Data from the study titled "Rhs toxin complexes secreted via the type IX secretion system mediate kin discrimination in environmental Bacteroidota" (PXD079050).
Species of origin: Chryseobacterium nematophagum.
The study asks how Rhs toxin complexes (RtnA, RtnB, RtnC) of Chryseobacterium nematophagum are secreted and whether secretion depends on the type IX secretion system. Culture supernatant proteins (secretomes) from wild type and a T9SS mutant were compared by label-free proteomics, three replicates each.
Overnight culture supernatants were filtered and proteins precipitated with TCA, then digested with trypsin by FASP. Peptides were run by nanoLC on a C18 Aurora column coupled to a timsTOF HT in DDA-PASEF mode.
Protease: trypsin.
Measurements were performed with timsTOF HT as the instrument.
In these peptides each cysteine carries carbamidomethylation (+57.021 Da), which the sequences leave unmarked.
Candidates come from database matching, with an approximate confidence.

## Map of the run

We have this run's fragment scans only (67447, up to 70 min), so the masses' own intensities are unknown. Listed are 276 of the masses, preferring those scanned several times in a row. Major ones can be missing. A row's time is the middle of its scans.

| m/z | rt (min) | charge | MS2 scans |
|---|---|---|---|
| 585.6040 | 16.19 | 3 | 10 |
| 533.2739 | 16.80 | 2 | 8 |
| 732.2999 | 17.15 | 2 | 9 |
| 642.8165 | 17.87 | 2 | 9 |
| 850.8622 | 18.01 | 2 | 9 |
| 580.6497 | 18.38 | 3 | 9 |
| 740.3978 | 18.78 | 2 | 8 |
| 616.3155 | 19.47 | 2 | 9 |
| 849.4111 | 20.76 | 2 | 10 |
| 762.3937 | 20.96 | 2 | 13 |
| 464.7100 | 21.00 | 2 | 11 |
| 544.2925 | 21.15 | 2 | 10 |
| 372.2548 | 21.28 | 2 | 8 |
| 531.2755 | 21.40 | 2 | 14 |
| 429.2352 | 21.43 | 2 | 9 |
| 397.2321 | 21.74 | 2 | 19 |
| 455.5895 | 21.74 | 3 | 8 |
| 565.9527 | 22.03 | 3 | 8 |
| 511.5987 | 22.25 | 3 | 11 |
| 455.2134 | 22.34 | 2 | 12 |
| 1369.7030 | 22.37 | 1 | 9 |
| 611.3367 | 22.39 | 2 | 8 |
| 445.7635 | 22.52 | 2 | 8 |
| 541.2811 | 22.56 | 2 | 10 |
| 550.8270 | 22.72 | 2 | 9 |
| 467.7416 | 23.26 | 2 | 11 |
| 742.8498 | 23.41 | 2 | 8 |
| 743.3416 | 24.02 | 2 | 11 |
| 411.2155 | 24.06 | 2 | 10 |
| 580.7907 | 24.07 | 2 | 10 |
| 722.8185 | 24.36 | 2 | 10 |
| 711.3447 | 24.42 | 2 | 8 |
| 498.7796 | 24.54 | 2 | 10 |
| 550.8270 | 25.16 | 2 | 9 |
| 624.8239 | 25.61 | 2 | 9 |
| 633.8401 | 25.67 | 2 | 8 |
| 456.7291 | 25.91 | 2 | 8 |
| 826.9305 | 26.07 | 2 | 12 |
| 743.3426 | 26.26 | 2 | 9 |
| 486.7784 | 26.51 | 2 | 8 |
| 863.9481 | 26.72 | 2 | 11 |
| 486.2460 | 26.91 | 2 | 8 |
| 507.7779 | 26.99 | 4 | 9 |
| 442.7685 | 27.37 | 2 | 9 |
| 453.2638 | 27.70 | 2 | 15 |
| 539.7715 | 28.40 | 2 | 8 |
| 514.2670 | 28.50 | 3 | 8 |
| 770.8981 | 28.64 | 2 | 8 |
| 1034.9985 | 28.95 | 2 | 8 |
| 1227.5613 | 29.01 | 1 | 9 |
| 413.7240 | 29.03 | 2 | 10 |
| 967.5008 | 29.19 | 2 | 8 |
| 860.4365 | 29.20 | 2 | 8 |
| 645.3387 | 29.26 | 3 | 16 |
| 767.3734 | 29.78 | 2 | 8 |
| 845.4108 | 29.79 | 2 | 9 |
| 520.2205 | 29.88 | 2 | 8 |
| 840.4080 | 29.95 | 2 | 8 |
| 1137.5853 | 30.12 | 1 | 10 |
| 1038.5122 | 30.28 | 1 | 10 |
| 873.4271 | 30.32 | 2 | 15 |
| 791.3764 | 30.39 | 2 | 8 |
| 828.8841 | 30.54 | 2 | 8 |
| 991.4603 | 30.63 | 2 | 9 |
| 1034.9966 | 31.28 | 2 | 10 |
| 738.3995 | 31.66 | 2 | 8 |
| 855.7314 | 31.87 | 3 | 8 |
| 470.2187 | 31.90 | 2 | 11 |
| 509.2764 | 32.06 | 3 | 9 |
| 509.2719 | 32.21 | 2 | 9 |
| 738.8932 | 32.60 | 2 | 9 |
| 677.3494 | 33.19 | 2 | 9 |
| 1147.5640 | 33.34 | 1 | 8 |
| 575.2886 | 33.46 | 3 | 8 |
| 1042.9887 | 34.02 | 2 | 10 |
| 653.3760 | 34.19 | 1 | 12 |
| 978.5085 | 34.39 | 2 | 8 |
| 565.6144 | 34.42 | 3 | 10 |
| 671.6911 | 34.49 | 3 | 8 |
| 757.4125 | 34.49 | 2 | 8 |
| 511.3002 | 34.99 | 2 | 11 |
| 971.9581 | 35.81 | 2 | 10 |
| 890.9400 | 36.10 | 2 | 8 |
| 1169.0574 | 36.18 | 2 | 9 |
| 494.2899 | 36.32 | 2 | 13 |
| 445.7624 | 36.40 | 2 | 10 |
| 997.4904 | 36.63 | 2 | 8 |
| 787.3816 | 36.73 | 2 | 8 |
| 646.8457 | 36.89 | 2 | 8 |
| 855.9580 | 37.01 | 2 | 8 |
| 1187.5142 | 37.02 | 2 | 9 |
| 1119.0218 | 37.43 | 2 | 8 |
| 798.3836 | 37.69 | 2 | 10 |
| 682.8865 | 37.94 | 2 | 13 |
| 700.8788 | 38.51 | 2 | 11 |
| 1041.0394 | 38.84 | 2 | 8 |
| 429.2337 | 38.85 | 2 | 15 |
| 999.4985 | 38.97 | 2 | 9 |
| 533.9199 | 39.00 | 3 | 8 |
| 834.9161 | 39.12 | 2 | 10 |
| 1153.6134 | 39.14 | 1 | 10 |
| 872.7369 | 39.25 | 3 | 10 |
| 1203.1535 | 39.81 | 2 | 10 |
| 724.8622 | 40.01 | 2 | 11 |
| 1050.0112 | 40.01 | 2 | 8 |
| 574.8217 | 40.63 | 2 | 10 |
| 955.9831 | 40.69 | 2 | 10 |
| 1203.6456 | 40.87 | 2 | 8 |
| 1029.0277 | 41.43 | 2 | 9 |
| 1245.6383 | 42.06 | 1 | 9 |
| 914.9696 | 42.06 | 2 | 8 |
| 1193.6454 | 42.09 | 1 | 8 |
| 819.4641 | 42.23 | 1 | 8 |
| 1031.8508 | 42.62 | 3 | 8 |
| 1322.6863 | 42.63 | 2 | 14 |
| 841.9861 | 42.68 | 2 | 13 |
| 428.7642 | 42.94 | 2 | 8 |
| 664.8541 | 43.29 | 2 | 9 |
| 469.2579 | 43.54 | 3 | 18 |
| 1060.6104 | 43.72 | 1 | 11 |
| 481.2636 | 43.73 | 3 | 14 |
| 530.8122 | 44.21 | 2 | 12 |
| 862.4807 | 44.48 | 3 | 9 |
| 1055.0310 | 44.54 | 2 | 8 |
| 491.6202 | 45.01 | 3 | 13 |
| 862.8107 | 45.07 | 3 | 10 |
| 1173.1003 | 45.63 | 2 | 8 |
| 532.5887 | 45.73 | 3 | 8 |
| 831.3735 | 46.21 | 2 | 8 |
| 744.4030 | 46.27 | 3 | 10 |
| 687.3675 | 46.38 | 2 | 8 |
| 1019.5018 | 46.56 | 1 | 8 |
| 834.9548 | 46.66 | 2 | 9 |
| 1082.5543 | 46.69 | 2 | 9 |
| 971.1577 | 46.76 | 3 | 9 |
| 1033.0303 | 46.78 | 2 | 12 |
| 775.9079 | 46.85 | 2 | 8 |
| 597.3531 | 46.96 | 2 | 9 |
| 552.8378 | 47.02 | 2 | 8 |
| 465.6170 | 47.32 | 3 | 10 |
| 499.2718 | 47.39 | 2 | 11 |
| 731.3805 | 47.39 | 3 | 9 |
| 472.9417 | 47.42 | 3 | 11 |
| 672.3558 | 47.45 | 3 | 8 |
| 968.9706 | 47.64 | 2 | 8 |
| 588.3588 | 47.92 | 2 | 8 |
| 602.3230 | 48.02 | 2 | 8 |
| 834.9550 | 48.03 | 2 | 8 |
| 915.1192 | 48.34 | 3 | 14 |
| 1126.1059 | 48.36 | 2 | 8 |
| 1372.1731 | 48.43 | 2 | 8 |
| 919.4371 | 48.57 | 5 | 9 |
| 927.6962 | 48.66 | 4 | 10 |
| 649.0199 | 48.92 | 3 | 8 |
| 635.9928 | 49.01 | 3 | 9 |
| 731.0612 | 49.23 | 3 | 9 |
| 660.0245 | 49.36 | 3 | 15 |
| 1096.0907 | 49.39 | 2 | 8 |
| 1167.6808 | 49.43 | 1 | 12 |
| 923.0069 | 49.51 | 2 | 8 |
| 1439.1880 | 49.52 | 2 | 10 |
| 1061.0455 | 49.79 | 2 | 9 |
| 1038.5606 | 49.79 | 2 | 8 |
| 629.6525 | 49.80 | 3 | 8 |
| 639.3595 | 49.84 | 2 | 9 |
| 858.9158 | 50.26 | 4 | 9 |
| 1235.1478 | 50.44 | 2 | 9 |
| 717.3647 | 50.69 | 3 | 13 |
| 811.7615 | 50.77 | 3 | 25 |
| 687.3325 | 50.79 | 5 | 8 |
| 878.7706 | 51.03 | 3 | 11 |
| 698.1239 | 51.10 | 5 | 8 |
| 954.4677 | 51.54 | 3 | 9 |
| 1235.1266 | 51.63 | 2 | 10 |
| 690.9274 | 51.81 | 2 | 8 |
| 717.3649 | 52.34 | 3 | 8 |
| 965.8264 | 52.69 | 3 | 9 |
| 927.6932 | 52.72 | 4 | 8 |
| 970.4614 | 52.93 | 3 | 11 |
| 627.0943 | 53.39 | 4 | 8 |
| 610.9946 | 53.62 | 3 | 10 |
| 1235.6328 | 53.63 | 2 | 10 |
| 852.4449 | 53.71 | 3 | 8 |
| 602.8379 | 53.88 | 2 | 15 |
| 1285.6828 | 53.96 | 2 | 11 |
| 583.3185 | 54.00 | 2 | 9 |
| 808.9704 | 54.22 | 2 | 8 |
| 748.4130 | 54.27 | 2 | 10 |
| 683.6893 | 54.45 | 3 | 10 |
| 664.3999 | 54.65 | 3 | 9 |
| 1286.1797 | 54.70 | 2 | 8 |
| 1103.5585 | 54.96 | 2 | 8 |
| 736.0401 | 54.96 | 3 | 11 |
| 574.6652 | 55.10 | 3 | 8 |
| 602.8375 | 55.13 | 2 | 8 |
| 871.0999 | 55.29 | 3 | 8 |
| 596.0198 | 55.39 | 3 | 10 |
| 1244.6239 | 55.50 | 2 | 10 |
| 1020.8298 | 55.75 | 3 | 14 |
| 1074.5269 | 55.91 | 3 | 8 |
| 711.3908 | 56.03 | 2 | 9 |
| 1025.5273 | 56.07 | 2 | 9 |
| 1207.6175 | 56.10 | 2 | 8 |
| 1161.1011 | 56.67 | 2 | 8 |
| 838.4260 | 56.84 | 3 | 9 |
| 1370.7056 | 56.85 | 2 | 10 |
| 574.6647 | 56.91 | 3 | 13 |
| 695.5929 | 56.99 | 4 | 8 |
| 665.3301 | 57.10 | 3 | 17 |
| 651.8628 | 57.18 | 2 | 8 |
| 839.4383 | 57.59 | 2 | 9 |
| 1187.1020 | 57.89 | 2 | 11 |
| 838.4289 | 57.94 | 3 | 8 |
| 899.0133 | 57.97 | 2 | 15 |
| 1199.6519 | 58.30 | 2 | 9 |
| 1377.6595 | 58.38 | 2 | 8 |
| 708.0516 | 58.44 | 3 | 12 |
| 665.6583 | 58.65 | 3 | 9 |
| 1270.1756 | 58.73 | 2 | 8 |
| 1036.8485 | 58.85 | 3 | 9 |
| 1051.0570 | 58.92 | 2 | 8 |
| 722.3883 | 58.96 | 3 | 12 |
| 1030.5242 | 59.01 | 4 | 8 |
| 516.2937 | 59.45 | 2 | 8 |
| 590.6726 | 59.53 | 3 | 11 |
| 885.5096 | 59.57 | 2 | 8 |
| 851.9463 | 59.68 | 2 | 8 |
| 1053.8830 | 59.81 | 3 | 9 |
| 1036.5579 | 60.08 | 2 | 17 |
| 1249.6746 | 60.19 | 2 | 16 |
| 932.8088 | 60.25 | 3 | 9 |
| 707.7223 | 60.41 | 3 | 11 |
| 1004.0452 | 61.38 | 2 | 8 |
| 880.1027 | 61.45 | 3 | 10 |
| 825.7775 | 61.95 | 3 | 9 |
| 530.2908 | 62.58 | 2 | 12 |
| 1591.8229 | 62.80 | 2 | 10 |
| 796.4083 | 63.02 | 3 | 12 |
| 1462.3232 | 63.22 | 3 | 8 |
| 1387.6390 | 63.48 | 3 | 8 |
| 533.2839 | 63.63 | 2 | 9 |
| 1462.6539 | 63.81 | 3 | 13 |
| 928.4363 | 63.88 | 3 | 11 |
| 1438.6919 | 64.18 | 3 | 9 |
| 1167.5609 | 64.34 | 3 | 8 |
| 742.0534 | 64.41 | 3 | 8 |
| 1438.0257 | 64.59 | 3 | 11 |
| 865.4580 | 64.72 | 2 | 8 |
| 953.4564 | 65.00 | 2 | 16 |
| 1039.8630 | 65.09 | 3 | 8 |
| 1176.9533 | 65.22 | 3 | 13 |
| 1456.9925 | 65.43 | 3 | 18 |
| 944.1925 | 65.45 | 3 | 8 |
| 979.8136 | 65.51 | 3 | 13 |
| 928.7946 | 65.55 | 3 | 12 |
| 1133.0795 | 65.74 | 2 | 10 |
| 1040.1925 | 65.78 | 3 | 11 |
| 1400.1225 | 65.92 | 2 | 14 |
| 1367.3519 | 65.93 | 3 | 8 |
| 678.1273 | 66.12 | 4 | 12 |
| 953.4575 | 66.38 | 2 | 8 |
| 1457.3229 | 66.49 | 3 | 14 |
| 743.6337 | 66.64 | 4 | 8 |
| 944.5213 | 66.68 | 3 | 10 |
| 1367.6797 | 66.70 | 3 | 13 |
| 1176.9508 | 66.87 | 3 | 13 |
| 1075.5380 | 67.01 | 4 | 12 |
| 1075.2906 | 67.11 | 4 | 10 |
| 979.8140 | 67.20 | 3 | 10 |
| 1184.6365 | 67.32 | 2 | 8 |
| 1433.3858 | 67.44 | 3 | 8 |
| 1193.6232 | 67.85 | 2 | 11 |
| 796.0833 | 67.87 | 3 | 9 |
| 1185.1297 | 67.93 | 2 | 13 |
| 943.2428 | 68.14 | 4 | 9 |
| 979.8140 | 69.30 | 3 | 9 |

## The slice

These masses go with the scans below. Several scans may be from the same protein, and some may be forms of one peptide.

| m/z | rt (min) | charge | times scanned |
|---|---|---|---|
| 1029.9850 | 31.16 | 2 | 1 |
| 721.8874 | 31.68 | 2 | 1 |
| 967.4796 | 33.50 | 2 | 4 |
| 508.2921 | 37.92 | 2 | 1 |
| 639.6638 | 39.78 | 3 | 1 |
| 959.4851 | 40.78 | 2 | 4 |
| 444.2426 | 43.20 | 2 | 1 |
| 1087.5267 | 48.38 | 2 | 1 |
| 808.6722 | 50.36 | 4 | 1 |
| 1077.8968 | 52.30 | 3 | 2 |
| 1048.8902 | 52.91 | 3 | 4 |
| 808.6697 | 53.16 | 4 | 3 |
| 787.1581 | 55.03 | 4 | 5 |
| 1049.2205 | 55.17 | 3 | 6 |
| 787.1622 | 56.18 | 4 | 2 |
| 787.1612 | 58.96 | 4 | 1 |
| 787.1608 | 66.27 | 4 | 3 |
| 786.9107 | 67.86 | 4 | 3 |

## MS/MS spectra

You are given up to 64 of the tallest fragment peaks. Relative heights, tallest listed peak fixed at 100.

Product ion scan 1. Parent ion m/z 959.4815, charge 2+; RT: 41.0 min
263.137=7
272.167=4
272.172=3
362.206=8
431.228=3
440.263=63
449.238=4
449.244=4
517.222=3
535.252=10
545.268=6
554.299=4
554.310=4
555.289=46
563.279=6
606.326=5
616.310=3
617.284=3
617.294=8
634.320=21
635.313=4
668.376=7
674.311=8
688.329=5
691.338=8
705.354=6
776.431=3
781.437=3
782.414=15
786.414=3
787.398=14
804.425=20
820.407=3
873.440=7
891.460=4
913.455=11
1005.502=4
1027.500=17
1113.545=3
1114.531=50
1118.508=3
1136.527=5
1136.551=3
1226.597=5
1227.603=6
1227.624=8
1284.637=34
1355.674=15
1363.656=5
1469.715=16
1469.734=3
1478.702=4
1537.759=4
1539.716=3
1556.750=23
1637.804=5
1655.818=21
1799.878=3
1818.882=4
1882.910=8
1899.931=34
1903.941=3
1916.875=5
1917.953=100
Candidates, best first:
1. VYVSNAGLSNMNIN[Deamidated]PAPR | 99%
Protein: Uncharacterized protein (D1632_06705, A0A3M7L999)
Assigned peaks:
ion	m/z
p	1917.953
y4	440.263
y10	1114.531
y5	555.289
y12	1284.637
y15	1556.750
b6	634.320
y16	1655.818
b8	804.425
y9	1027.500
y14	1469.715
y13	1355.674
y7	782.414
b8-NH3	787.398
y8	913.455
b6-NH3	617.294
y11	1227.624
b7-NH3	674.311
b3	362.206
b7	691.338
b2	263.137
b9-H2O	873.440
y6	668.376
b5-H2O	545.268
b5	563.279
b13	1363.656
a6	606.326
y16-H2O	1637.804
b10	1005.502
b4	449.238
y17	1818.882
b9	891.460
b14	1478.702
y15-NH3	1539.716
a8	776.431
y2	272.172
b4-H2O	431.228
b11	1136.551
b6-H2O	616.310
b8-H2O	786.414

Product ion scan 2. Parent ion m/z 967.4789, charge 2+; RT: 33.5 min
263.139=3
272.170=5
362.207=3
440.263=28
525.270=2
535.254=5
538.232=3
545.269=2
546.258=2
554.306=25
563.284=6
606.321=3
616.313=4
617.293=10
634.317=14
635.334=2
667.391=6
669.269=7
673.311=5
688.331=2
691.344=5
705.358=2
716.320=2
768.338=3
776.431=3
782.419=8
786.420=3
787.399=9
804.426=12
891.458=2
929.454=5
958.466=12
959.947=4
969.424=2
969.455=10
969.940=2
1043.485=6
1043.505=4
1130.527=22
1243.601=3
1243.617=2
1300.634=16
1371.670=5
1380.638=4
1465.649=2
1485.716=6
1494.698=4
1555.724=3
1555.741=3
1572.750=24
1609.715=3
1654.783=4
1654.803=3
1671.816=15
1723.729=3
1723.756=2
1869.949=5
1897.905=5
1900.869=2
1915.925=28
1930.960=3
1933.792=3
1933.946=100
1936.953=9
Against scan 1, this peptide measures about 15.99 Da heavier. The peaks in common include scan 1's b5, b6, b7, b8, b9, y2, y4 and y7. Shifted by that mass: that scan's b14 to 1494.698, y8 to 929.454, y10 to 1130.527, y11 to 1243.617, y12 to 1300.634.
Candidates, best first:
1. VYVSNAGLSNM[Oxidation]N[Deamidated]INPAPR | 99%
Protein: Uncharacterized protein (D1632_06705, A0A3M7L999)
Assigned peaks:
ion	m/z
p	1933.946
y4	440.263
y5	554.306
y15	1572.750
y10	1130.527
y12	1300.634
y16	1671.816
b6	634.317
b8	804.426
p-H2O++	958.466
b6-NH3	617.293
b8-NH3	787.399
y7	782.419
y14	1485.716
y6	667.391
b5	563.284
y2	272.170
b7	691.344
y8	929.454
y13	1371.670
b13	1380.638
y16-NH3	1654.783
b6-H2O	616.313
b14	1494.698
b3	362.207
b2	263.139
a8	776.431
b8-H2O	786.420
y15-NH3	1555.724
b5-NH3	546.258
b9	891.458
y11	1243.617
b5-H2O	545.269

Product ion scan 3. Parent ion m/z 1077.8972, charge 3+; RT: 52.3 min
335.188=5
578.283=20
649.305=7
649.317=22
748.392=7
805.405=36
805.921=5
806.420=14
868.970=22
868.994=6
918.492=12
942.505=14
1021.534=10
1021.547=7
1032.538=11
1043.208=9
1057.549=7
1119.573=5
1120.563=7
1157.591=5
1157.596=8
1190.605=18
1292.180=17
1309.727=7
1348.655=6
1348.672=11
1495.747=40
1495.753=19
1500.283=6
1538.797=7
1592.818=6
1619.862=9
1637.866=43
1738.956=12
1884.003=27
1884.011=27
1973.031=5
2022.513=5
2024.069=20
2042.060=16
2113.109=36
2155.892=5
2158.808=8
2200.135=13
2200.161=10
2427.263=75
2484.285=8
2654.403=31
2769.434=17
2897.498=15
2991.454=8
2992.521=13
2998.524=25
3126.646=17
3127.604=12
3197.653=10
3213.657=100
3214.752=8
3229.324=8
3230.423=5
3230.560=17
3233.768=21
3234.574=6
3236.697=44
Candidates, best first:
1. IKPSTVHSAFQIDNVVFSAASNLGVADQTKS | 99%
Protein: T9SS C-terminal target domain-containing protein (D1632_13150, A0A3M7L997)
Assigned peaks:
ion	m/z
b23	2427.263
b15	1637.866
y15	1495.747
y8	805.405
b20	2113.109
b26	2654.403
b17	1884.003
b29	2998.524
y6	649.317
b16++	868.970
b19-H2O	2024.069
y5	578.283
y12	1190.605
b25++	1292.180
b30	3126.646
b27	2769.434
b19	2042.060
b28	2897.498
b17++	942.505
b21	2200.135
y9	918.492
y14	1348.672
y10	1032.538
b19++	1021.534
b15-H2O	1619.862
b22++	1157.596
b24	2484.285
y7	748.392
b14	1538.797
b12	1309.727
y11	1119.573
y3	335.188

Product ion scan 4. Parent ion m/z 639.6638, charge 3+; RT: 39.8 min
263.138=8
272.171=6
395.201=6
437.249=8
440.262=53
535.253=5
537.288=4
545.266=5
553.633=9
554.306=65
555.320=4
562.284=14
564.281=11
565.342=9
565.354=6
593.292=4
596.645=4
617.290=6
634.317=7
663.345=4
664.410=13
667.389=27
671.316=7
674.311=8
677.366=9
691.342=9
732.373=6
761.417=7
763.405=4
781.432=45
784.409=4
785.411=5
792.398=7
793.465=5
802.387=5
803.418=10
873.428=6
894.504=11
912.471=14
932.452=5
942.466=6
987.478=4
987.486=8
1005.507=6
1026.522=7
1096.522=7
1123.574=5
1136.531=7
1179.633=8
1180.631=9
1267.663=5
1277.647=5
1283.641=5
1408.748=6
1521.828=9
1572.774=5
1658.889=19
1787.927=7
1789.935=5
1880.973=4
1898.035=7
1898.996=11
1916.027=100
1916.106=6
Relative to scan 1, the neutral mass is about 0.98 Da lighter. Recurring here: that scan's b2, b6, b7, b10, b11, y2 and y4. Shifted by that mass: scan 1's y5 to 554.306, y6 to 667.389, y7 to 781.432, y8 to 912.471, y9 to 1026.522.
Candidates, best first:
1. VYVSNAGLSNMNINPAPR | 99%
Protein: Uncharacterized protein (D1632_06705, A0A3M7L999)
Assigned peaks:
ion	m/z
y5	554.306
y4	440.262
y7	781.432
y6	667.389
y8	912.471
b7	691.342
b10-H2O	987.486
b2	263.138
b7-NH3	674.311
b11	1136.531
y10-NH3	1096.522
y9	1026.522
b6	634.317
y2	272.171
b10	1005.507
b6-NH3	617.290
y12	1283.641
b5-H2O	545.266
a7	663.345
Likely co-fragmented peptide: KEHLVEATNTEVKVYR, 3+, precursor 639.35. Ions: b3 395.201, y3 437.249, y4 565.342, y5 664.410, y7 894.504, b10 1123.574, y10 1180.631, y12 1408.748, y13 1521.828, y14 1658.889, y15 1787.927

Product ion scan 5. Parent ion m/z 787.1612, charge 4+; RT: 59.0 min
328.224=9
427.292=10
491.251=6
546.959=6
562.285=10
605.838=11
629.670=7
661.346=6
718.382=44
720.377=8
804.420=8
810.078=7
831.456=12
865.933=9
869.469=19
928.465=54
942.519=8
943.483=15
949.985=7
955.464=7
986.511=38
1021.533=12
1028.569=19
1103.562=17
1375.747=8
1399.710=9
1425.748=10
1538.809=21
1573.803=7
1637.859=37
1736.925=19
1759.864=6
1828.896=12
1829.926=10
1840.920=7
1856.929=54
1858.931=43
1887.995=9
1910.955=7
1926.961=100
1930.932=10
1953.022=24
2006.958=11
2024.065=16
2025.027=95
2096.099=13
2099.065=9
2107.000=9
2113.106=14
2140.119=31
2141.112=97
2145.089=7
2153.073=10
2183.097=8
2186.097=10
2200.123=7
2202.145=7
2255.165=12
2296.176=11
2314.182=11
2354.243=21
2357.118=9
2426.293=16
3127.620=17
Candidates, best first:
1. IKPSTVHSAFQIDNVVFSAASNLGVADQTK picked at isotope +1 | 80%
2. IKPSTVHSAFQIDNVVFSAASN[Deamidated]LGVADQTK | 5%
3. something else | 15%
Either deamidation, or the instrument picked a heavier isotope.
Protein: T9SS C-terminal target domain-containing protein (D1632_13150, A0A3M7L997)
Assigned peaks (top candidate):
ion	m/z
b19-NH3	2025.027
y9-NH3	928.465
y7	718.382
b15	1637.859
b18-H2O	1953.022
b14	1538.809
b16	1736.925
y11	1103.562
b19-H2O	2024.065
b20	2113.106
b20-NH3	2096.099
b19++	1021.533
y8	831.456
b22	2314.182
b22-H2O	2296.176
y5	562.285
b17++	942.519
b21-NH3	2183.097
b21	2200.123
y4	491.251
y6	661.346

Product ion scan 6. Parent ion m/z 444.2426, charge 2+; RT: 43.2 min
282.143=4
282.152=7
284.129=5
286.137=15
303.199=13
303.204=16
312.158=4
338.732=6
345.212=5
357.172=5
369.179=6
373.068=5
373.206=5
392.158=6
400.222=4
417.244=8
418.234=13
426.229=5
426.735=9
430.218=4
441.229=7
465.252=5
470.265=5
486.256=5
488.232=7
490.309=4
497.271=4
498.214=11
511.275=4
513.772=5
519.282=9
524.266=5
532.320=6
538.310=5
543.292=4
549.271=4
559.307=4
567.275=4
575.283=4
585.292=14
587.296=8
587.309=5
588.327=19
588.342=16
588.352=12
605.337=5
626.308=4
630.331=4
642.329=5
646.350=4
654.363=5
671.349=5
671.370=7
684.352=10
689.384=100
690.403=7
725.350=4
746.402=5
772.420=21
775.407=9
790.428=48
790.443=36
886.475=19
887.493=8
Candidates, best first:
1. PTTGIDVGK | 99%
Protein: Uncharacterized protein (D1632_06705, A0A3M7L999)
Assigned peaks:
ion	m/z
y7	689.384
y8	790.428
y8-H2O	772.420
y6	588.342
y3	303.204
b6	585.292
y4	418.234
b7	684.352
p	887.493
y7-H2O	671.370
b4	357.172
b5	470.265
b6-H2O	567.275
b3-H2O	282.143
y4-H2O	400.222

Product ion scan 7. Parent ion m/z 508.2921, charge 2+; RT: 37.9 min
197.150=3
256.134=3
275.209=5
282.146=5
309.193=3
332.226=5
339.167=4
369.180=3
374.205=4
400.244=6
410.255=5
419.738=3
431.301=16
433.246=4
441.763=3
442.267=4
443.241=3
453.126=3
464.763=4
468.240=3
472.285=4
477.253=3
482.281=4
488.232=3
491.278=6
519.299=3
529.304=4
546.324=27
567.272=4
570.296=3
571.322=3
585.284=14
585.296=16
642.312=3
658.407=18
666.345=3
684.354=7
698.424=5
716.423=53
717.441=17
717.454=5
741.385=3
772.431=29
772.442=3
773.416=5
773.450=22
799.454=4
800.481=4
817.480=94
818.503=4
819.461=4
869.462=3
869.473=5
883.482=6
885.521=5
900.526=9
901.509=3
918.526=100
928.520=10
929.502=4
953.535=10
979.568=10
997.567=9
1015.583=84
Compared with scan 6, this peptide measures about 128.10 Da heavier. Recurring here: that scan's b6 and b7. Shifted by that mass: scan 6's y3 to 431.301 (y4 here), y4 to 546.324 (y5 here), y7 to 817.480 (y8 here), y8 to 918.526 (y9 here).
Candidates, best first:
1. PTTGIDVGKK | 99%
Protein: Uncharacterized protein (D1632_06705, A0A3M7L999)
Assigned peaks:
ion	m/z
y9	918.526
y8	817.480
p	1015.583
y7	716.423
y5	546.324
y4	431.301
b6	585.284
y9-H2O	900.526
b7	684.354
y8-H2O++	400.244
b3-H2O	282.146
y7-H2O	698.424
y2	275.209
b9	869.473
y3	332.226
b4-H2O	339.167
y8-H2O	799.454
y5-NH3	529.304
b6-H2O	567.272
b7-H2O	666.345
b8	741.385
y9-NH3	901.509

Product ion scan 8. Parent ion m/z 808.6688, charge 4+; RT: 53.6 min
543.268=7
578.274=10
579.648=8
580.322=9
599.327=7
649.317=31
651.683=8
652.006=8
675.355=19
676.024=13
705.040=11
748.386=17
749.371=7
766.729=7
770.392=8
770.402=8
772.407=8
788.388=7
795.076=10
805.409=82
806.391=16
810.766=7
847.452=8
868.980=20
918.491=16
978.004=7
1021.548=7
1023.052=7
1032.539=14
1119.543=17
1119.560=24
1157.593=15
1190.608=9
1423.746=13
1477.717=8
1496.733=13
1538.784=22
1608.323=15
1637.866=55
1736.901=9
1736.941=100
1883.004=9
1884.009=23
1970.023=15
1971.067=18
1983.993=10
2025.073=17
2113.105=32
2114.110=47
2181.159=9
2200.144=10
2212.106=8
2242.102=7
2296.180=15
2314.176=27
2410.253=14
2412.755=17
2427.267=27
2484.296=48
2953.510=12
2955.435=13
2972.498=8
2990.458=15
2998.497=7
The same neutral mass as scan 3, at another charge. The peaks in common include that scan's y5, y6, y7, y8, y9, y10, y11 and y12.
Candidates, best first:
1. IKPSTVHSAFQIDNVVFSAASNLGVADQTKS | 99%
Protein: T9SS C-terminal target domain-containing protein (D1632_13150, A0A3M7L997)
Assigned peaks:
ion	m/z
b16	1736.941
y8	805.409
b15	1637.866
b24	2484.296
b20 isotope	2114.110
b20	2113.105
y6	649.317
b23	2427.267
b22	2314.176
y11	1119.560
b17	1884.009
b14	1538.784
b16++	868.980
b18	1971.067
y7	748.386
b19-NH3	2025.073
y9	918.491
b22++	1157.593
y29	2990.458
b22-H2O	2296.180
b23-NH3	2410.253
y10	1032.539
b20+++	705.040
b21	2200.144
y5	578.274
y12	1190.608
y29-H2O	2972.498
y17++	847.452
b16+++	579.648
y15-H2O	1477.717
y8-NH3	788.388
b19++	1021.548
b29	2998.497

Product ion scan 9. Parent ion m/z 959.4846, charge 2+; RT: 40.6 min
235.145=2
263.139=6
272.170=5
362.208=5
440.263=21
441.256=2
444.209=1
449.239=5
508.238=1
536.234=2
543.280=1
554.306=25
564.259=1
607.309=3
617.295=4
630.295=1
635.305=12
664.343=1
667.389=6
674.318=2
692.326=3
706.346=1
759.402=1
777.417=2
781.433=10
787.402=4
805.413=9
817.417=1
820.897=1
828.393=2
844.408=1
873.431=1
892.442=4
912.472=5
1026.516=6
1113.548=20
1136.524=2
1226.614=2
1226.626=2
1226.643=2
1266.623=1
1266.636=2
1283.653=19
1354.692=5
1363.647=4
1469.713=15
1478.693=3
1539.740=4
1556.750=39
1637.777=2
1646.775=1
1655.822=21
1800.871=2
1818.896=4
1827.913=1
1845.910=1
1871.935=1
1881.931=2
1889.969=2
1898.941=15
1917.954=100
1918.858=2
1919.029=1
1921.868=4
Same precursor as scan 1 and at about the same time. A modification may sit on another residue here, which would move the fragments between the two sites. Shared peaks include scan 1's b4, b14, y2, y4, y14, y15, y16 and y17.
Candidates, best first:
1. VYVSN[Deamidated]AGLSNMNINPAPR | 99%
Protein: Uncharacterized protein (D1632_06705, A0A3M7L999)
Assigned peaks:
ion	m/z
p	1917.954
y15	1556.750
y5	554.306
y4	440.263
y16	1655.822
y10	1113.548
y12	1283.653
y14	1469.713
b6	635.305
y7	781.433
b8	805.413
b2	263.139
y9	1026.516
y6	667.389
y13	1354.692
b4	449.239
y8	912.472
b3	362.208
y2	272.170
b6-H2O	617.295
y17	1818.896
b9	892.442
b8-H2O	787.402
b7	692.326
a6	607.309
b14	1478.693
b7-H2O	674.318
a2	235.145
a8	777.417
y17-H2O	1800.871
y11	1226.626
b16	1646.775
y12-NH3	1266.623

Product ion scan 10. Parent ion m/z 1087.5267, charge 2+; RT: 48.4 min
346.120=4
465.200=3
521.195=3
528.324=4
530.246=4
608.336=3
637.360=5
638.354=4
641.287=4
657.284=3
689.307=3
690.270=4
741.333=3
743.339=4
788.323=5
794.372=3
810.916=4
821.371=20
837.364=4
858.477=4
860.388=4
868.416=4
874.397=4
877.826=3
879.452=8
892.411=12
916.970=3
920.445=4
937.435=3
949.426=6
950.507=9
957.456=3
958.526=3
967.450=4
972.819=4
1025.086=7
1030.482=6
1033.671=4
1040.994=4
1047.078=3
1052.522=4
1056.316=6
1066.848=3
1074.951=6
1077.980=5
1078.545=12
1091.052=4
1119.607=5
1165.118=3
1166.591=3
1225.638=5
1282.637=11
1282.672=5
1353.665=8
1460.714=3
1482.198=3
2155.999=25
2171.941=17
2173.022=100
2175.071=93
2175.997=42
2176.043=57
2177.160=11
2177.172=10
Candidates, best first:
1. SEEFSQLAGFQAGANDYIVK | 90%
Protein: Phosphate regulon transcriptional regulatory protein PhoB (D1631_07740, A0A3M7TE88)
Assigned peaks:
ion	m/z
b7	821.371
y10	1078.545
b8	892.411
y12	1282.637
y9	950.507
y13	1353.665
y8	879.452
b9	949.426
y11	1225.638
y5	637.360
b6-H2O	690.270
b8-H2O	874.397
b3	346.120

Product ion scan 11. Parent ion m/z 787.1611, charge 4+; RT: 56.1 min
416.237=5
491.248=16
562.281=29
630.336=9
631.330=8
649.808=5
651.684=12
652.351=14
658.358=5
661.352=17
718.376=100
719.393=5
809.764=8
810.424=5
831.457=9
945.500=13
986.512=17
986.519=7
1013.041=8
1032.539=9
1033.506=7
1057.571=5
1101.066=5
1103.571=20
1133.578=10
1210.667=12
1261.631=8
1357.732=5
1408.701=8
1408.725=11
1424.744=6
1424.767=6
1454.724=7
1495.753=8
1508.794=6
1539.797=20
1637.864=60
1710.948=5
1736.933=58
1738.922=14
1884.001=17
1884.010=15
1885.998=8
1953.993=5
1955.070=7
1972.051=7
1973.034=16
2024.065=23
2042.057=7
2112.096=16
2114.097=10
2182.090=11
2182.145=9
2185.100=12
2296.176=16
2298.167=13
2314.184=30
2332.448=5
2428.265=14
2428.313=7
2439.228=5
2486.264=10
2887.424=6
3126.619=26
Candidates, best first:
1. IKPSTVHSAFQIDN[Deamidated]VVFSAASNLGVADQTK | 50%
2. IKPSTVHSAFQ[Deamidated]IDNVVFSAASNLGVADQTK | 20%
3. IKPSTVHSAFQIDNVVFSAASNLGVADQTK picked at isotope +1 | 5%
4. something else | 25%
Protein: T9SS C-terminal target domain-containing protein (D1632_13150, A0A3M7L997), if the peptide is right
Assigned peaks (top candidate):
ion	m/z
y7	718.376
y5	562.281
b14	1539.797
y11	1103.571
y6	661.352
b18++	986.512
y22	2296.176
y4	491.248
b23	2428.265
b22-NH3	2298.167
y9	945.500
b20	2114.097
y8	831.457
y10	1032.539
y13++	631.330
y13	1261.631
y14	1408.701
b19-H2O++	1013.041
b18	1972.051
b13	1424.744
y28-NH3	2887.424
y8++	416.237
b21++	1101.066
b18-H2O	1953.993

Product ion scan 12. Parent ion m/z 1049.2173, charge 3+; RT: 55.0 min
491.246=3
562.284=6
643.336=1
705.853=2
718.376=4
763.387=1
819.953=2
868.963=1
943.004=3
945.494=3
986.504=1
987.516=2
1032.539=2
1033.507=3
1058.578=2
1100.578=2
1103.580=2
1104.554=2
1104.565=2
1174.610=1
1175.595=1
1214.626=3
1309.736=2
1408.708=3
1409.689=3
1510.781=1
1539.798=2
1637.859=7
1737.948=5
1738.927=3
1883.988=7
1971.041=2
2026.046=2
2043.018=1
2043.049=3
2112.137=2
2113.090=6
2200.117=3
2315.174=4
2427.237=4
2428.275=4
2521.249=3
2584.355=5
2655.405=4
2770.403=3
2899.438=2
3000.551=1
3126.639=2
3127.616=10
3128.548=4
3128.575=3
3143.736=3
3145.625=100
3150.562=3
Candidates, best first:
1. IKPSTVHSAFQIDNVVFSAASNLGVADQTK picked at isotope +1 | 40%
2. IKPSTVHSAFQIDNVVFSAASN[Deamidated]LGVADQTK | 25%
3. IKPSTVHSAFQIDN[Deamidated]VVFSAASNLGVADQTK | 10%
4. something else | 25%
Protein: T9SS C-terminal target domain-containing protein (D1632_13150, A0A3M7L997), if the peptide is right
Assigned peaks (top candidate):
ion	m/z
b15	1637.859
b17	1883.988
b20	2113.090
y5	562.284
b23	2427.237
y7	718.376
y9	945.494
y14	1408.708
b21	2200.117
y4	491.246
y10	1032.539
y11	1103.580
b18	1971.041
b12	1309.736
b21++	1100.578
b16++	868.963
y12	1174.610
y6-H2O	643.336

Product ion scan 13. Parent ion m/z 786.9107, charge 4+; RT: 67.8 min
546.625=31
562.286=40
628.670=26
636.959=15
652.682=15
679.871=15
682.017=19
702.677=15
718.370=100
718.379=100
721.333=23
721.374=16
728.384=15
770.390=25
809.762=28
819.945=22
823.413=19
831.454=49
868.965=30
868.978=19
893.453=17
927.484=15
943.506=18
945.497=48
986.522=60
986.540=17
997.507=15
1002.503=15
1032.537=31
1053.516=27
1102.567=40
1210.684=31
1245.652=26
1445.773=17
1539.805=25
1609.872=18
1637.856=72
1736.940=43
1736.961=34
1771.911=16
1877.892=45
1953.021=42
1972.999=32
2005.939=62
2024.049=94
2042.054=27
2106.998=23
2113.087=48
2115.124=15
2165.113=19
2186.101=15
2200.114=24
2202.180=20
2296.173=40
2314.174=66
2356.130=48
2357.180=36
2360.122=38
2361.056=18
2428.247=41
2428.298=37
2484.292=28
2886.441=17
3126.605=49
Compared with scan 8, this peptide measures about 87.03 Da lighter. Recurring here: scan 8's b15, b16, b16++, b20, b21, b22 and b24. Moved by the same mass: scan 8's y6 to 562.286 (y5 here), y8 to 718.370 (y7 here), y9 to 831.454 (y8 here), y10 to 945.497 (y9 here), y11 to 1032.537 (y10 here).
Candidates, best first:
1. IKPSTVHSAFQIDNVVFSAASNLGVADQTK | 90%
Protein: T9SS C-terminal target domain-containing protein (D1632_13150, A0A3M7L997)
Assigned peaks:
ion	m/z
y7	718.370
b19-H2O	2024.049
b15	1637.856
b22	2314.174
y8	831.454
y9	945.497
b20	2113.087
b16	1736.940
b18-H2O	1953.021
b22-H2O	2296.173
y5	562.286
y10	1032.537
b15+++	546.625
b16++	868.965
b24	2484.292
b23+++	809.762
b19	2042.054
b17+++	628.670
b21	2200.114
a15	1609.872
y28-NH3	2886.441
y9-H2O	927.484

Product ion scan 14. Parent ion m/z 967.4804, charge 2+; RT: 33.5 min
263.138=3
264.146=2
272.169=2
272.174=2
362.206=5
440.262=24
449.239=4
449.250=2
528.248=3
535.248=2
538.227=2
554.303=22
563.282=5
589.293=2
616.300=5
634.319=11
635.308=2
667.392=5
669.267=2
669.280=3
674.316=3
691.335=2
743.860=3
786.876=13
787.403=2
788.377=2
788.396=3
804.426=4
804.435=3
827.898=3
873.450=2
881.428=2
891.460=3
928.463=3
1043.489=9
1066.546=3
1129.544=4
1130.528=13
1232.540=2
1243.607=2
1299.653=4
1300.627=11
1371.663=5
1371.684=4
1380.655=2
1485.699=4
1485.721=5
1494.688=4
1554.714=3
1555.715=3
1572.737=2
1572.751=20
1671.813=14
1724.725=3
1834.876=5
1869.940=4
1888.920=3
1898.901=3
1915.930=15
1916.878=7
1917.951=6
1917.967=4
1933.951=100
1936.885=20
The same precursor as scan 2 and at about the same time. A modification may sit on another residue here, which would move the fragments between the two sites. Recurring here: that scan's y6, y10, y11, y12, y13, y14, y15 and y16.
Candidates, best first:
1. VYVSNAGLSN[Deamidated]M[Oxidation]NINPAPR | 90%
2. VYVSNAGLSNM[Oxidation]N[Deamidated]INPAPR | 5%
The doubt is over which residue is modified.
Protein: Uncharacterized protein (D1632_06705, A0A3M7L999)
Assigned peaks (top candidate):
ion	m/z
p	1933.951
y4	440.262
y5	554.303
y16	1671.813
y15++	786.876
y10	1130.528
b6	634.319
y12	1300.627
y9	1043.489
b6-H2O	616.300
y13	1371.663
y17	1834.876
b5	563.282
b3	362.206
y6	667.392
y14	1485.721
b8	804.426
b4	449.239
b14	1494.688
b2	263.138
b9	891.460
y15-NH3	1555.715
y8	928.463
y16-NH3++	827.898
b7-NH3	674.316
y15-H2O	1554.714
y2	272.174
b13	1380.655
b8-NH3	787.403
b7	691.335
b9-H2O	873.450
y11	1243.607
y15	1572.737

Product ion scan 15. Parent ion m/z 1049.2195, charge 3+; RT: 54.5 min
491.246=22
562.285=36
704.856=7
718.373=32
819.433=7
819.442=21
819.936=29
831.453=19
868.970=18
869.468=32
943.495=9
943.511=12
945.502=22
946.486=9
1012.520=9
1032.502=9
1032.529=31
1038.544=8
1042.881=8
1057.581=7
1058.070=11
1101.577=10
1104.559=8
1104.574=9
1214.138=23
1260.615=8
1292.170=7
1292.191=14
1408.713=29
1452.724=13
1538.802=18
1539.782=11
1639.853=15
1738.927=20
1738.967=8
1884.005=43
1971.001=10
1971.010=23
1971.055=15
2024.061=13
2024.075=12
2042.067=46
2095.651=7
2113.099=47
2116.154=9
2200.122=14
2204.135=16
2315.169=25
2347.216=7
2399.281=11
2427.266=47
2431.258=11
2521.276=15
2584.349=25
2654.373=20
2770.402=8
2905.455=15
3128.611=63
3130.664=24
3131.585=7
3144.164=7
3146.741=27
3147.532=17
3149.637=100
Candidates, best first:
1. IKPSTVHSAFQIDNVVFSAASNLGVADQTK picked at isotope +1 | 85%
2. something else | 15%
Protein: T9SS C-terminal target domain-containing protein (D1632_13150, A0A3M7L997)
Assigned peaks:
ion	m/z
b20	2113.099
b23	2427.266
b19	2042.067
b17	1884.005
y5	562.285
y7	718.373
b16++ isotope	869.468
y10	1032.529
y14	1408.713
b15++ isotope	819.936
b23++	1214.138
y4	491.246
y9	945.502
b26	2654.373
y8	831.453
b14	1538.802
b16++	868.970
b18	1971.055
b21	2200.122
b25++	1292.191
b19-H2O	2024.061
a23	2399.281
b19-H2O++	1012.520
p-H2O+++	1042.881
b15++	819.433
y14++	704.856

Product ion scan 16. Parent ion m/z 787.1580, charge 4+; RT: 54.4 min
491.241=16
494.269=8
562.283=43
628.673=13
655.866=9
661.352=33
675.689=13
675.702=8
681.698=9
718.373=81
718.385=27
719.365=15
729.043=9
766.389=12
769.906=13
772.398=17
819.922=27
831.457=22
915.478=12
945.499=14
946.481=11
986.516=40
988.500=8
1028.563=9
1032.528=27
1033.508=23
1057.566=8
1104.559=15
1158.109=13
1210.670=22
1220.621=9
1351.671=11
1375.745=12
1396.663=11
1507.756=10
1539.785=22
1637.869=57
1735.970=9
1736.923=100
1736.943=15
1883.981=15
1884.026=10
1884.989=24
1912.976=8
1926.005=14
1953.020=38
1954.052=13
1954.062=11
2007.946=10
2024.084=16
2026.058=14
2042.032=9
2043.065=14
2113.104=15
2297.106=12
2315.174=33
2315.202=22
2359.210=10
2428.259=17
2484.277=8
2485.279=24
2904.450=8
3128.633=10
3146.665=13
Relative to scan 13, this peptide measures about 0.99 Da heavier. The peaks in common include that scan's y5, y7, y8, y9 and y10. Shifted by that mass: that scan's b19 to 2043.065, b22 to 2315.174, b24 to 2485.279.
Candidates, best first:
1. IKPSTVHSAFQ[Deamidated]IDNVVFSAASNLGVADQTK | 65%
2. IKPSTVHSAFQIDN[Deamidated]VVFSAASNLGVADQTK | 10%
3. something else | 25%
The doubt is over which residue is modified.
Protein: T9SS C-terminal target domain-containing protein (D1632_13150, A0A3M7L997), if the peptide is right
Assigned peaks (top candidate):
ion	m/z
y7	718.373
y5	562.283
b18++	986.516
y6	661.352
b22	2315.174
b15++	819.922
y10	1032.528
b17	1884.989
b24	2485.279
y8	831.457
b14	1539.785
b22+++	772.398
b23	2428.259
y4	491.241
y21-NH3++	1104.559
b19	2043.065
b19-NH3	2026.058
y9	945.499
b22++	1158.109
y26-H2O++	1351.671
y15	1507.756
b12++	655.866
b19+++	681.698
b20++	1057.566
y28	2904.450

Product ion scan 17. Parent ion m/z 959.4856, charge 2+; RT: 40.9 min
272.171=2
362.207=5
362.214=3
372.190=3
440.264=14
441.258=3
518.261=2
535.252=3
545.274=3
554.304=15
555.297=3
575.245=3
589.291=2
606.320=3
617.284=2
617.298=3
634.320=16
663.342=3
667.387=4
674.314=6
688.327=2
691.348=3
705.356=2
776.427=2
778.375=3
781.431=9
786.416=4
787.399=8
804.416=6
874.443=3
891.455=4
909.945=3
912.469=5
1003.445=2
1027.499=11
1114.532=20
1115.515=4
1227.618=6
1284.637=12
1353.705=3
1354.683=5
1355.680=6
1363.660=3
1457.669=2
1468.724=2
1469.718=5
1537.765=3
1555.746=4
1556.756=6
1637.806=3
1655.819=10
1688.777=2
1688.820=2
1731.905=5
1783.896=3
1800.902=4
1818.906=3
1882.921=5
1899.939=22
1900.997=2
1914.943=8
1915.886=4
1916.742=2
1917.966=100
The same precursor as scan 9 and at about the same time. A modification may sit on another residue here, which would move the fragments between the two sites. Shared peaks include that scan's y4, y5, y6, y7, y8, y14, y15 and y16.
Candidates, best first:
1. VYVSNAGLSN[Deamidated]MNINPAPR | 99%
Protein: Uncharacterized protein (D1632_06705, A0A3M7L999)
Assigned peaks:
ion	m/z
y10	1114.532
b6	634.320
y5	554.304
y4	440.264
y12	1284.637
y9	1027.499
y16	1655.819
y7	781.431
b8-NH3	787.399
y15	1556.756
b8	804.416
y11	1227.618
b7-NH3	674.314
y13	1355.680
b3	362.207
y14	1469.718
y8	912.469
b9	891.455
y6	667.387
b8-H2O	786.416
b7	691.348
b6-NH3	617.298
int. VSNA	372.190
b5-H2O	545.274
y16-H2O	1637.806
y17++	909.945
a7	663.342
y2	272.171
a8	776.427

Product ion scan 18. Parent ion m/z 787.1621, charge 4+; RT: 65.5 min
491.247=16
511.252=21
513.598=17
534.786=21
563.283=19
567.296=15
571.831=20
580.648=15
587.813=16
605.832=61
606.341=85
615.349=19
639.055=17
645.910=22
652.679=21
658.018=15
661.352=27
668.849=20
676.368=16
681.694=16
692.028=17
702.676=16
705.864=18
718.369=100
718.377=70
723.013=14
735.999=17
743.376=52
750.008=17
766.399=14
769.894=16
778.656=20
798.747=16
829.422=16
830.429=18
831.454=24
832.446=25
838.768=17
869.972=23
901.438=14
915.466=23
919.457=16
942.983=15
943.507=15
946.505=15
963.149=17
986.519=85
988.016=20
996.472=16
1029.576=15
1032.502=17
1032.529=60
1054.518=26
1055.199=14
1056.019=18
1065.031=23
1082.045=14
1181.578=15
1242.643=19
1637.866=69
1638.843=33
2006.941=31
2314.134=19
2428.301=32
Candidates, best first:
1. IKPSTVHSAFQIDNVVFSAASNLGVADQTK picked at isotope +1 | 35%
2. IKPSTVHSAFQIDN[Deamidated]VVFSAASNLGVADQTK | 20%
3. IKPSTVHSAFQ[Deamidated]IDNVVFSAASNLGVADQTK | 15%
4. something else | 30%
Protein: T9SS C-terminal target domain-containing protein (D1632_13150, A0A3M7L997), if the peptide is right
Assigned peaks (top candidate):
ion	m/z
y7	718.377
b15	1637.866
y10	1032.529
y6	661.352
y8	831.454
b10++	534.786
b24++	1242.643
b14+++	513.598
y4	491.247
b14++	769.894
y12++	587.813

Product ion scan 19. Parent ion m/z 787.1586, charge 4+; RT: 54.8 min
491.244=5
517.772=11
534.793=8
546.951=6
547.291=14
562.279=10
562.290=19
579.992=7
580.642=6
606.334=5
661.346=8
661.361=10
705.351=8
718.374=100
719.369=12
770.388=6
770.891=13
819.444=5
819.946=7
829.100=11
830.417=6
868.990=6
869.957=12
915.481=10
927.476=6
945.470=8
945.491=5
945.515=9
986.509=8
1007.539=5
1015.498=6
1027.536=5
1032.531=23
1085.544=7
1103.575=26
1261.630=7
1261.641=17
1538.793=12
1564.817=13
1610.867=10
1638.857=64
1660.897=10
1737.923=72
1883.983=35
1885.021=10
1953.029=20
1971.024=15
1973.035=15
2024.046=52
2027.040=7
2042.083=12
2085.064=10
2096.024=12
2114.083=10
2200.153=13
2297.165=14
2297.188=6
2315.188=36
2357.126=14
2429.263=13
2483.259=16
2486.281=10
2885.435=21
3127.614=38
Candidates, best first:
1. IKPSTVHSAFQIDN[Deamidated]VVFSAASNLGVADQTK | 40%
2. IKPSTVHSAFQ[Deamidated]IDNVVFSAASNLGVADQTK | 40%
3. something else | 20%
The doubt is over which residue is modified.
Protein: T9SS C-terminal target domain-containing protein (D1632_13150, A0A3M7L997)
Assigned peaks (top candidate):
ion	m/z
y7	718.374
b16	1737.923
b15	1638.857
b22	2315.188
y11	1103.575
y10	1032.531
y13	1261.641
b22-H2O	2297.165
b24+++	829.100
y5	562.279
b20	2114.083
b17	1885.021
b18++	986.509
y6	661.346
b10++	534.793
y11-H2O	1085.544
b14++	770.388
b15+++	546.951
y10-NH3	1015.498
y9-H2O	927.476
y4	491.244
y9	945.491

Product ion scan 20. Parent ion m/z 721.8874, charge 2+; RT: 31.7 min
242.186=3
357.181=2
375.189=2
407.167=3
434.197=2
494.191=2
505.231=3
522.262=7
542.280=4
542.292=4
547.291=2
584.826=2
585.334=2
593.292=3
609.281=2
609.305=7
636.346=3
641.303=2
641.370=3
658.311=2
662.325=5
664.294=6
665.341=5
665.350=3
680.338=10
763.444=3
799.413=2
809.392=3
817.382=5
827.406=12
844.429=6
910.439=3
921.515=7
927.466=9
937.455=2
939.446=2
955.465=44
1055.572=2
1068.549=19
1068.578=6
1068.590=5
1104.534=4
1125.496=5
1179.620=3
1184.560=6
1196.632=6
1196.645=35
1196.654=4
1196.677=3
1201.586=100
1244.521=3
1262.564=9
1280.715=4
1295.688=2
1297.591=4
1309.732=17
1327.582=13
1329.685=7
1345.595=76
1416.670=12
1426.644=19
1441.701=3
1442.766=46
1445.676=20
Candidates, best first:
1. IKPSTVHSAFQID | 99%
Protein: T9SS C-terminal target domain-containing protein (D1632_13150, A0A3M7L997)
Assigned peaks:
ion	m/z
y11	1201.586
p	1442.766
b11	1196.645
b12	1309.732
y6	680.338
y4	522.262
y12	1329.685
b9	921.515
b10	1068.578
y11-NH3	1184.560
y6-H2O	662.325
y7	817.382
y12++	665.341
y10	1104.534
b7	763.444
b2	242.186
y5	593.292
y4-NH3	505.231
b11-NH3	1179.620
y3	375.189
y3-H2O	357.181

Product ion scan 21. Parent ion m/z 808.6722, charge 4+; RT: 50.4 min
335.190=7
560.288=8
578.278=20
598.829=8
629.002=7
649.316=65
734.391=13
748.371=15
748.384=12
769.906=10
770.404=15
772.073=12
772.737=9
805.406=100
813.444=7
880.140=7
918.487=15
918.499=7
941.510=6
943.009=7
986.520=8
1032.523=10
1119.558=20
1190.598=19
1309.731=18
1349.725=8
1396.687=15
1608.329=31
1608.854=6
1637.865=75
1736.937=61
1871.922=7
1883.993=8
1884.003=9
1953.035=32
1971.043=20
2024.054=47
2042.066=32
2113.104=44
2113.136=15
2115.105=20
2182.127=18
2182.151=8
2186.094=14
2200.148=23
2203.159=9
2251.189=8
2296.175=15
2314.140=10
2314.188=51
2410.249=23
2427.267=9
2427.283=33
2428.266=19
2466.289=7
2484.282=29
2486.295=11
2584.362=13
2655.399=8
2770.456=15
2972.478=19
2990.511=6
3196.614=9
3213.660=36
Same neutral mass as scan 3, at another charge, but 2 min earlier. Shared peaks include scan 3's y5, y6, y7, y8, y9, y10, y11 and y12.
Candidates, best first:
1. IKPSTVHSAFQIDNVVFSAASNLGVADQTKS | 99%
Protein: T9SS C-terminal target domain-containing protein (D1632_13150, A0A3M7L997)
Assigned peaks:
ion	m/z
y8	805.406
b15	1637.865
y6	649.316
b16	1736.937
b22	2314.188
b19-H2O	2024.054
b20	2113.104
b19	2042.066
b18-H2O	1953.035
b24	2484.282
b23-NH3	2410.249
b21	2200.148
y5	578.278
b18	1971.043
y11	1119.558
b23 isotope	2428.266
y12	1190.598
y29-H2O	2972.478
b21-H2O	2182.127
b12	1309.731
y9	918.487
y15++	748.371
b22-H2O	2296.175
b14++ isotope	770.404
b22+++	772.073
y7	748.384
y10	1032.523
b14++	769.906
b17	1884.003
b23	2427.267
y11++	560.288
b11++	598.829
b24-H2O	2466.289
y3	335.190
y29	2990.511

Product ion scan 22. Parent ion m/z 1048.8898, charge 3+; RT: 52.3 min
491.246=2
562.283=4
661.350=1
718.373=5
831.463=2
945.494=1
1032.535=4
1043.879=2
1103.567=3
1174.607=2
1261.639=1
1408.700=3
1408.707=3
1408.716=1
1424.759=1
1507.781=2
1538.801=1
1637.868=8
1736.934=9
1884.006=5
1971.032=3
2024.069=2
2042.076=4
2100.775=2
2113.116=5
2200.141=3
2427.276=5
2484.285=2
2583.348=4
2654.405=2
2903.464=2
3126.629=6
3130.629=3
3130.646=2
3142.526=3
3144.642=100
Same neutral mass as scan 13, at another charge, but 16 min earlier. Recurring here: scan 13's b20, b21, b24, y5, y7, y8, y9 and y10.
Candidates, best first:
1. IKPSTVHSAFQIDNVVFSAASNLGVADQTK | 99%
Protein: T9SS C-terminal target domain-containing protein (D1632_13150, A0A3M7L997)
Assigned peaks:
ion	m/z
p	3144.642
b16	1736.934
b15	1637.868
b23	2427.276
y7	718.373
b20	2113.116
b17	1884.006
y5	562.283
y10	1032.535
b25	2583.348
b19	2042.076
b18	1971.032
y11	1103.567
y14	1408.707
b21	2200.141
b26	2654.405
y28	2903.464
b24	2484.285
y8	831.463
b19-H2O	2024.069
y4	491.246
y15	1507.781
y12	1174.607
y13	1261.639
b13	1424.759
b14	1538.801
y6	661.350
y9	945.494

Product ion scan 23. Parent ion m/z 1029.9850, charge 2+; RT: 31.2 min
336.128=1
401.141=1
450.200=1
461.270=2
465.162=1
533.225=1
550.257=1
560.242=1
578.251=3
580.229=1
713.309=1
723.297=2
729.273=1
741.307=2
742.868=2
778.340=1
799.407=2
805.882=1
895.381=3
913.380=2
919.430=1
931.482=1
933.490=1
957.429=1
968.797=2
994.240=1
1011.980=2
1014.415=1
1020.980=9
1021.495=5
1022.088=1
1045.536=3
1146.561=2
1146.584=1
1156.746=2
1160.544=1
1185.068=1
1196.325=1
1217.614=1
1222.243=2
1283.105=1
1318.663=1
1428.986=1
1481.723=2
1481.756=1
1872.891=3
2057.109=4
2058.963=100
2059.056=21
Candidates, best first:
1. EGYDIYTATNGNEGIDKAK | 99%
Protein: Phosphate regulon transcriptional regulatory protein PhoB (D1631_07740, A0A3M7TE88)
Assigned peaks:
ion	m/z
p	2058.963
p-H2O++	1020.980
b8-H2O	895.381
y10	1045.536
y17	1872.891
b5	578.251
b6	741.307
b8	913.380
y4	461.270
y14	1481.723
b6-H2O	723.297
a6	713.309
y13	1318.663
y9	931.482
y11	1146.584
y12	1217.614
b4	465.162
b5-H2O	560.242

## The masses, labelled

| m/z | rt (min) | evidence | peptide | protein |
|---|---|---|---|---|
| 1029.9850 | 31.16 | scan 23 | EGYDIYTATNGNEGIDKAK | Phosphate regulon transcriptional regulatory protein PhoB (A0A3M7TE88) |
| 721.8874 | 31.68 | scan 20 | IKPSTVHSAFQID | T9SS C-terminal target domain-containing protein (A0A3M7L997) |
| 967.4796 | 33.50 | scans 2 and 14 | VYVSNAGLSNM[Oxidation]N[Deamidated]INPAPR | Uncharacterized protein (A0A3M7L999) |
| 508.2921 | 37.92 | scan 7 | PTTGIDVGKK | Uncharacterized protein (A0A3M7L999) |
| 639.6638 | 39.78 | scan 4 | VYVSNAGLSNMNINPAPR | Uncharacterized protein (A0A3M7L999) |
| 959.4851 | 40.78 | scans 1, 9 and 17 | VYVSN[Deamidated]AGLSNMNINPAPR | Uncharacterized protein (A0A3M7L999) |
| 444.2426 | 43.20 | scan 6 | PTTGIDVGK | Uncharacterized protein (A0A3M7L999) |
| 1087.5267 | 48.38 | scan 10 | SEEFSQLAGFQAGANDYIVK | Phosphate regulon transcriptional regulatory protein PhoB (A0A3M7TE88) |
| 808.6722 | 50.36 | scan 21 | IKPSTVHSAFQIDNVVFSAASNLGVADQTKS | T9SS C-terminal target domain-containing protein (A0A3M7L997) |
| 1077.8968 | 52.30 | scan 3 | IKPSTVHSAFQIDNVVFSAASNLGVADQTKS | T9SS C-terminal target domain-containing protein (A0A3M7L997) |
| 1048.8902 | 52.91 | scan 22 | IKPSTVHSAFQIDNVVFSAASNLGVADQTK | T9SS C-terminal target domain-containing protein (A0A3M7L997) |
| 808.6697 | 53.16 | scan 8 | IKPSTVHSAFQIDNVVFSAASNLGVADQTKS | T9SS C-terminal target domain-containing protein (A0A3M7L997) |
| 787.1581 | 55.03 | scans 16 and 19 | IKPSTVHSAFQ[Deamidated]IDNVVFSAASNLGVADQTK (uncertain) | T9SS C-terminal target domain-containing protein (A0A3M7L997), if the peptide is right |
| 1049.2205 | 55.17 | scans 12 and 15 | IKPSTVHSAFQIDNVVFSAASNLGVADQTK picked at isotope +1 | T9SS C-terminal target domain-containing protein (A0A3M7L997) |
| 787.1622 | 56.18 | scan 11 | IKPSTVHSAFQIDN[Deamidated]VVFSAASNLGVADQTK (uncertain) | T9SS C-terminal target domain-containing protein (A0A3M7L997), if the peptide is right |
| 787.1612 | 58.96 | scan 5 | IKPSTVHSAFQIDNVVFSAASNLGVADQTK picked at isotope +1 (uncertain) | T9SS C-terminal target domain-containing protein (A0A3M7L997) |
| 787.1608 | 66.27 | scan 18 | IKPSTVHSAFQIDNVVFSAASNLGVADQTK picked at isotope +1 (only a guess) | T9SS C-terminal target domain-containing protein (A0A3M7L997), if the peptide is right |
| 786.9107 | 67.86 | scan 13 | IKPSTVHSAFQIDNVVFSAASNLGVADQTK | T9SS C-terminal target domain-containing protein (A0A3M7L997) |

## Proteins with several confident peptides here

- Scans 1, 2, 4, 6, 7, 9, 14 and 17: 3 peptides of Uncharacterized protein (D1632_06705, A0A3M7L999). These scans cover residues 153-180 of its 209 residues.
- Scans 3, 5, 8, 13, 15, 19, 20, 21 and 22: 3 peptides of T9SS C-terminal target domain-containing protein (D1632_13150, A0A3M7L997). These scans cover residues 149-179 of its 254 residues. Scans 11, 12, 16 and 18 may belong here too.
- Scans 10 and 23: 2 peptides of Phosphate regulon transcriptional regulatory protein PhoB (D1631_07740, A0A3M7TE88). These scans cover residues 26-44 and 87-106 of its 225 residues.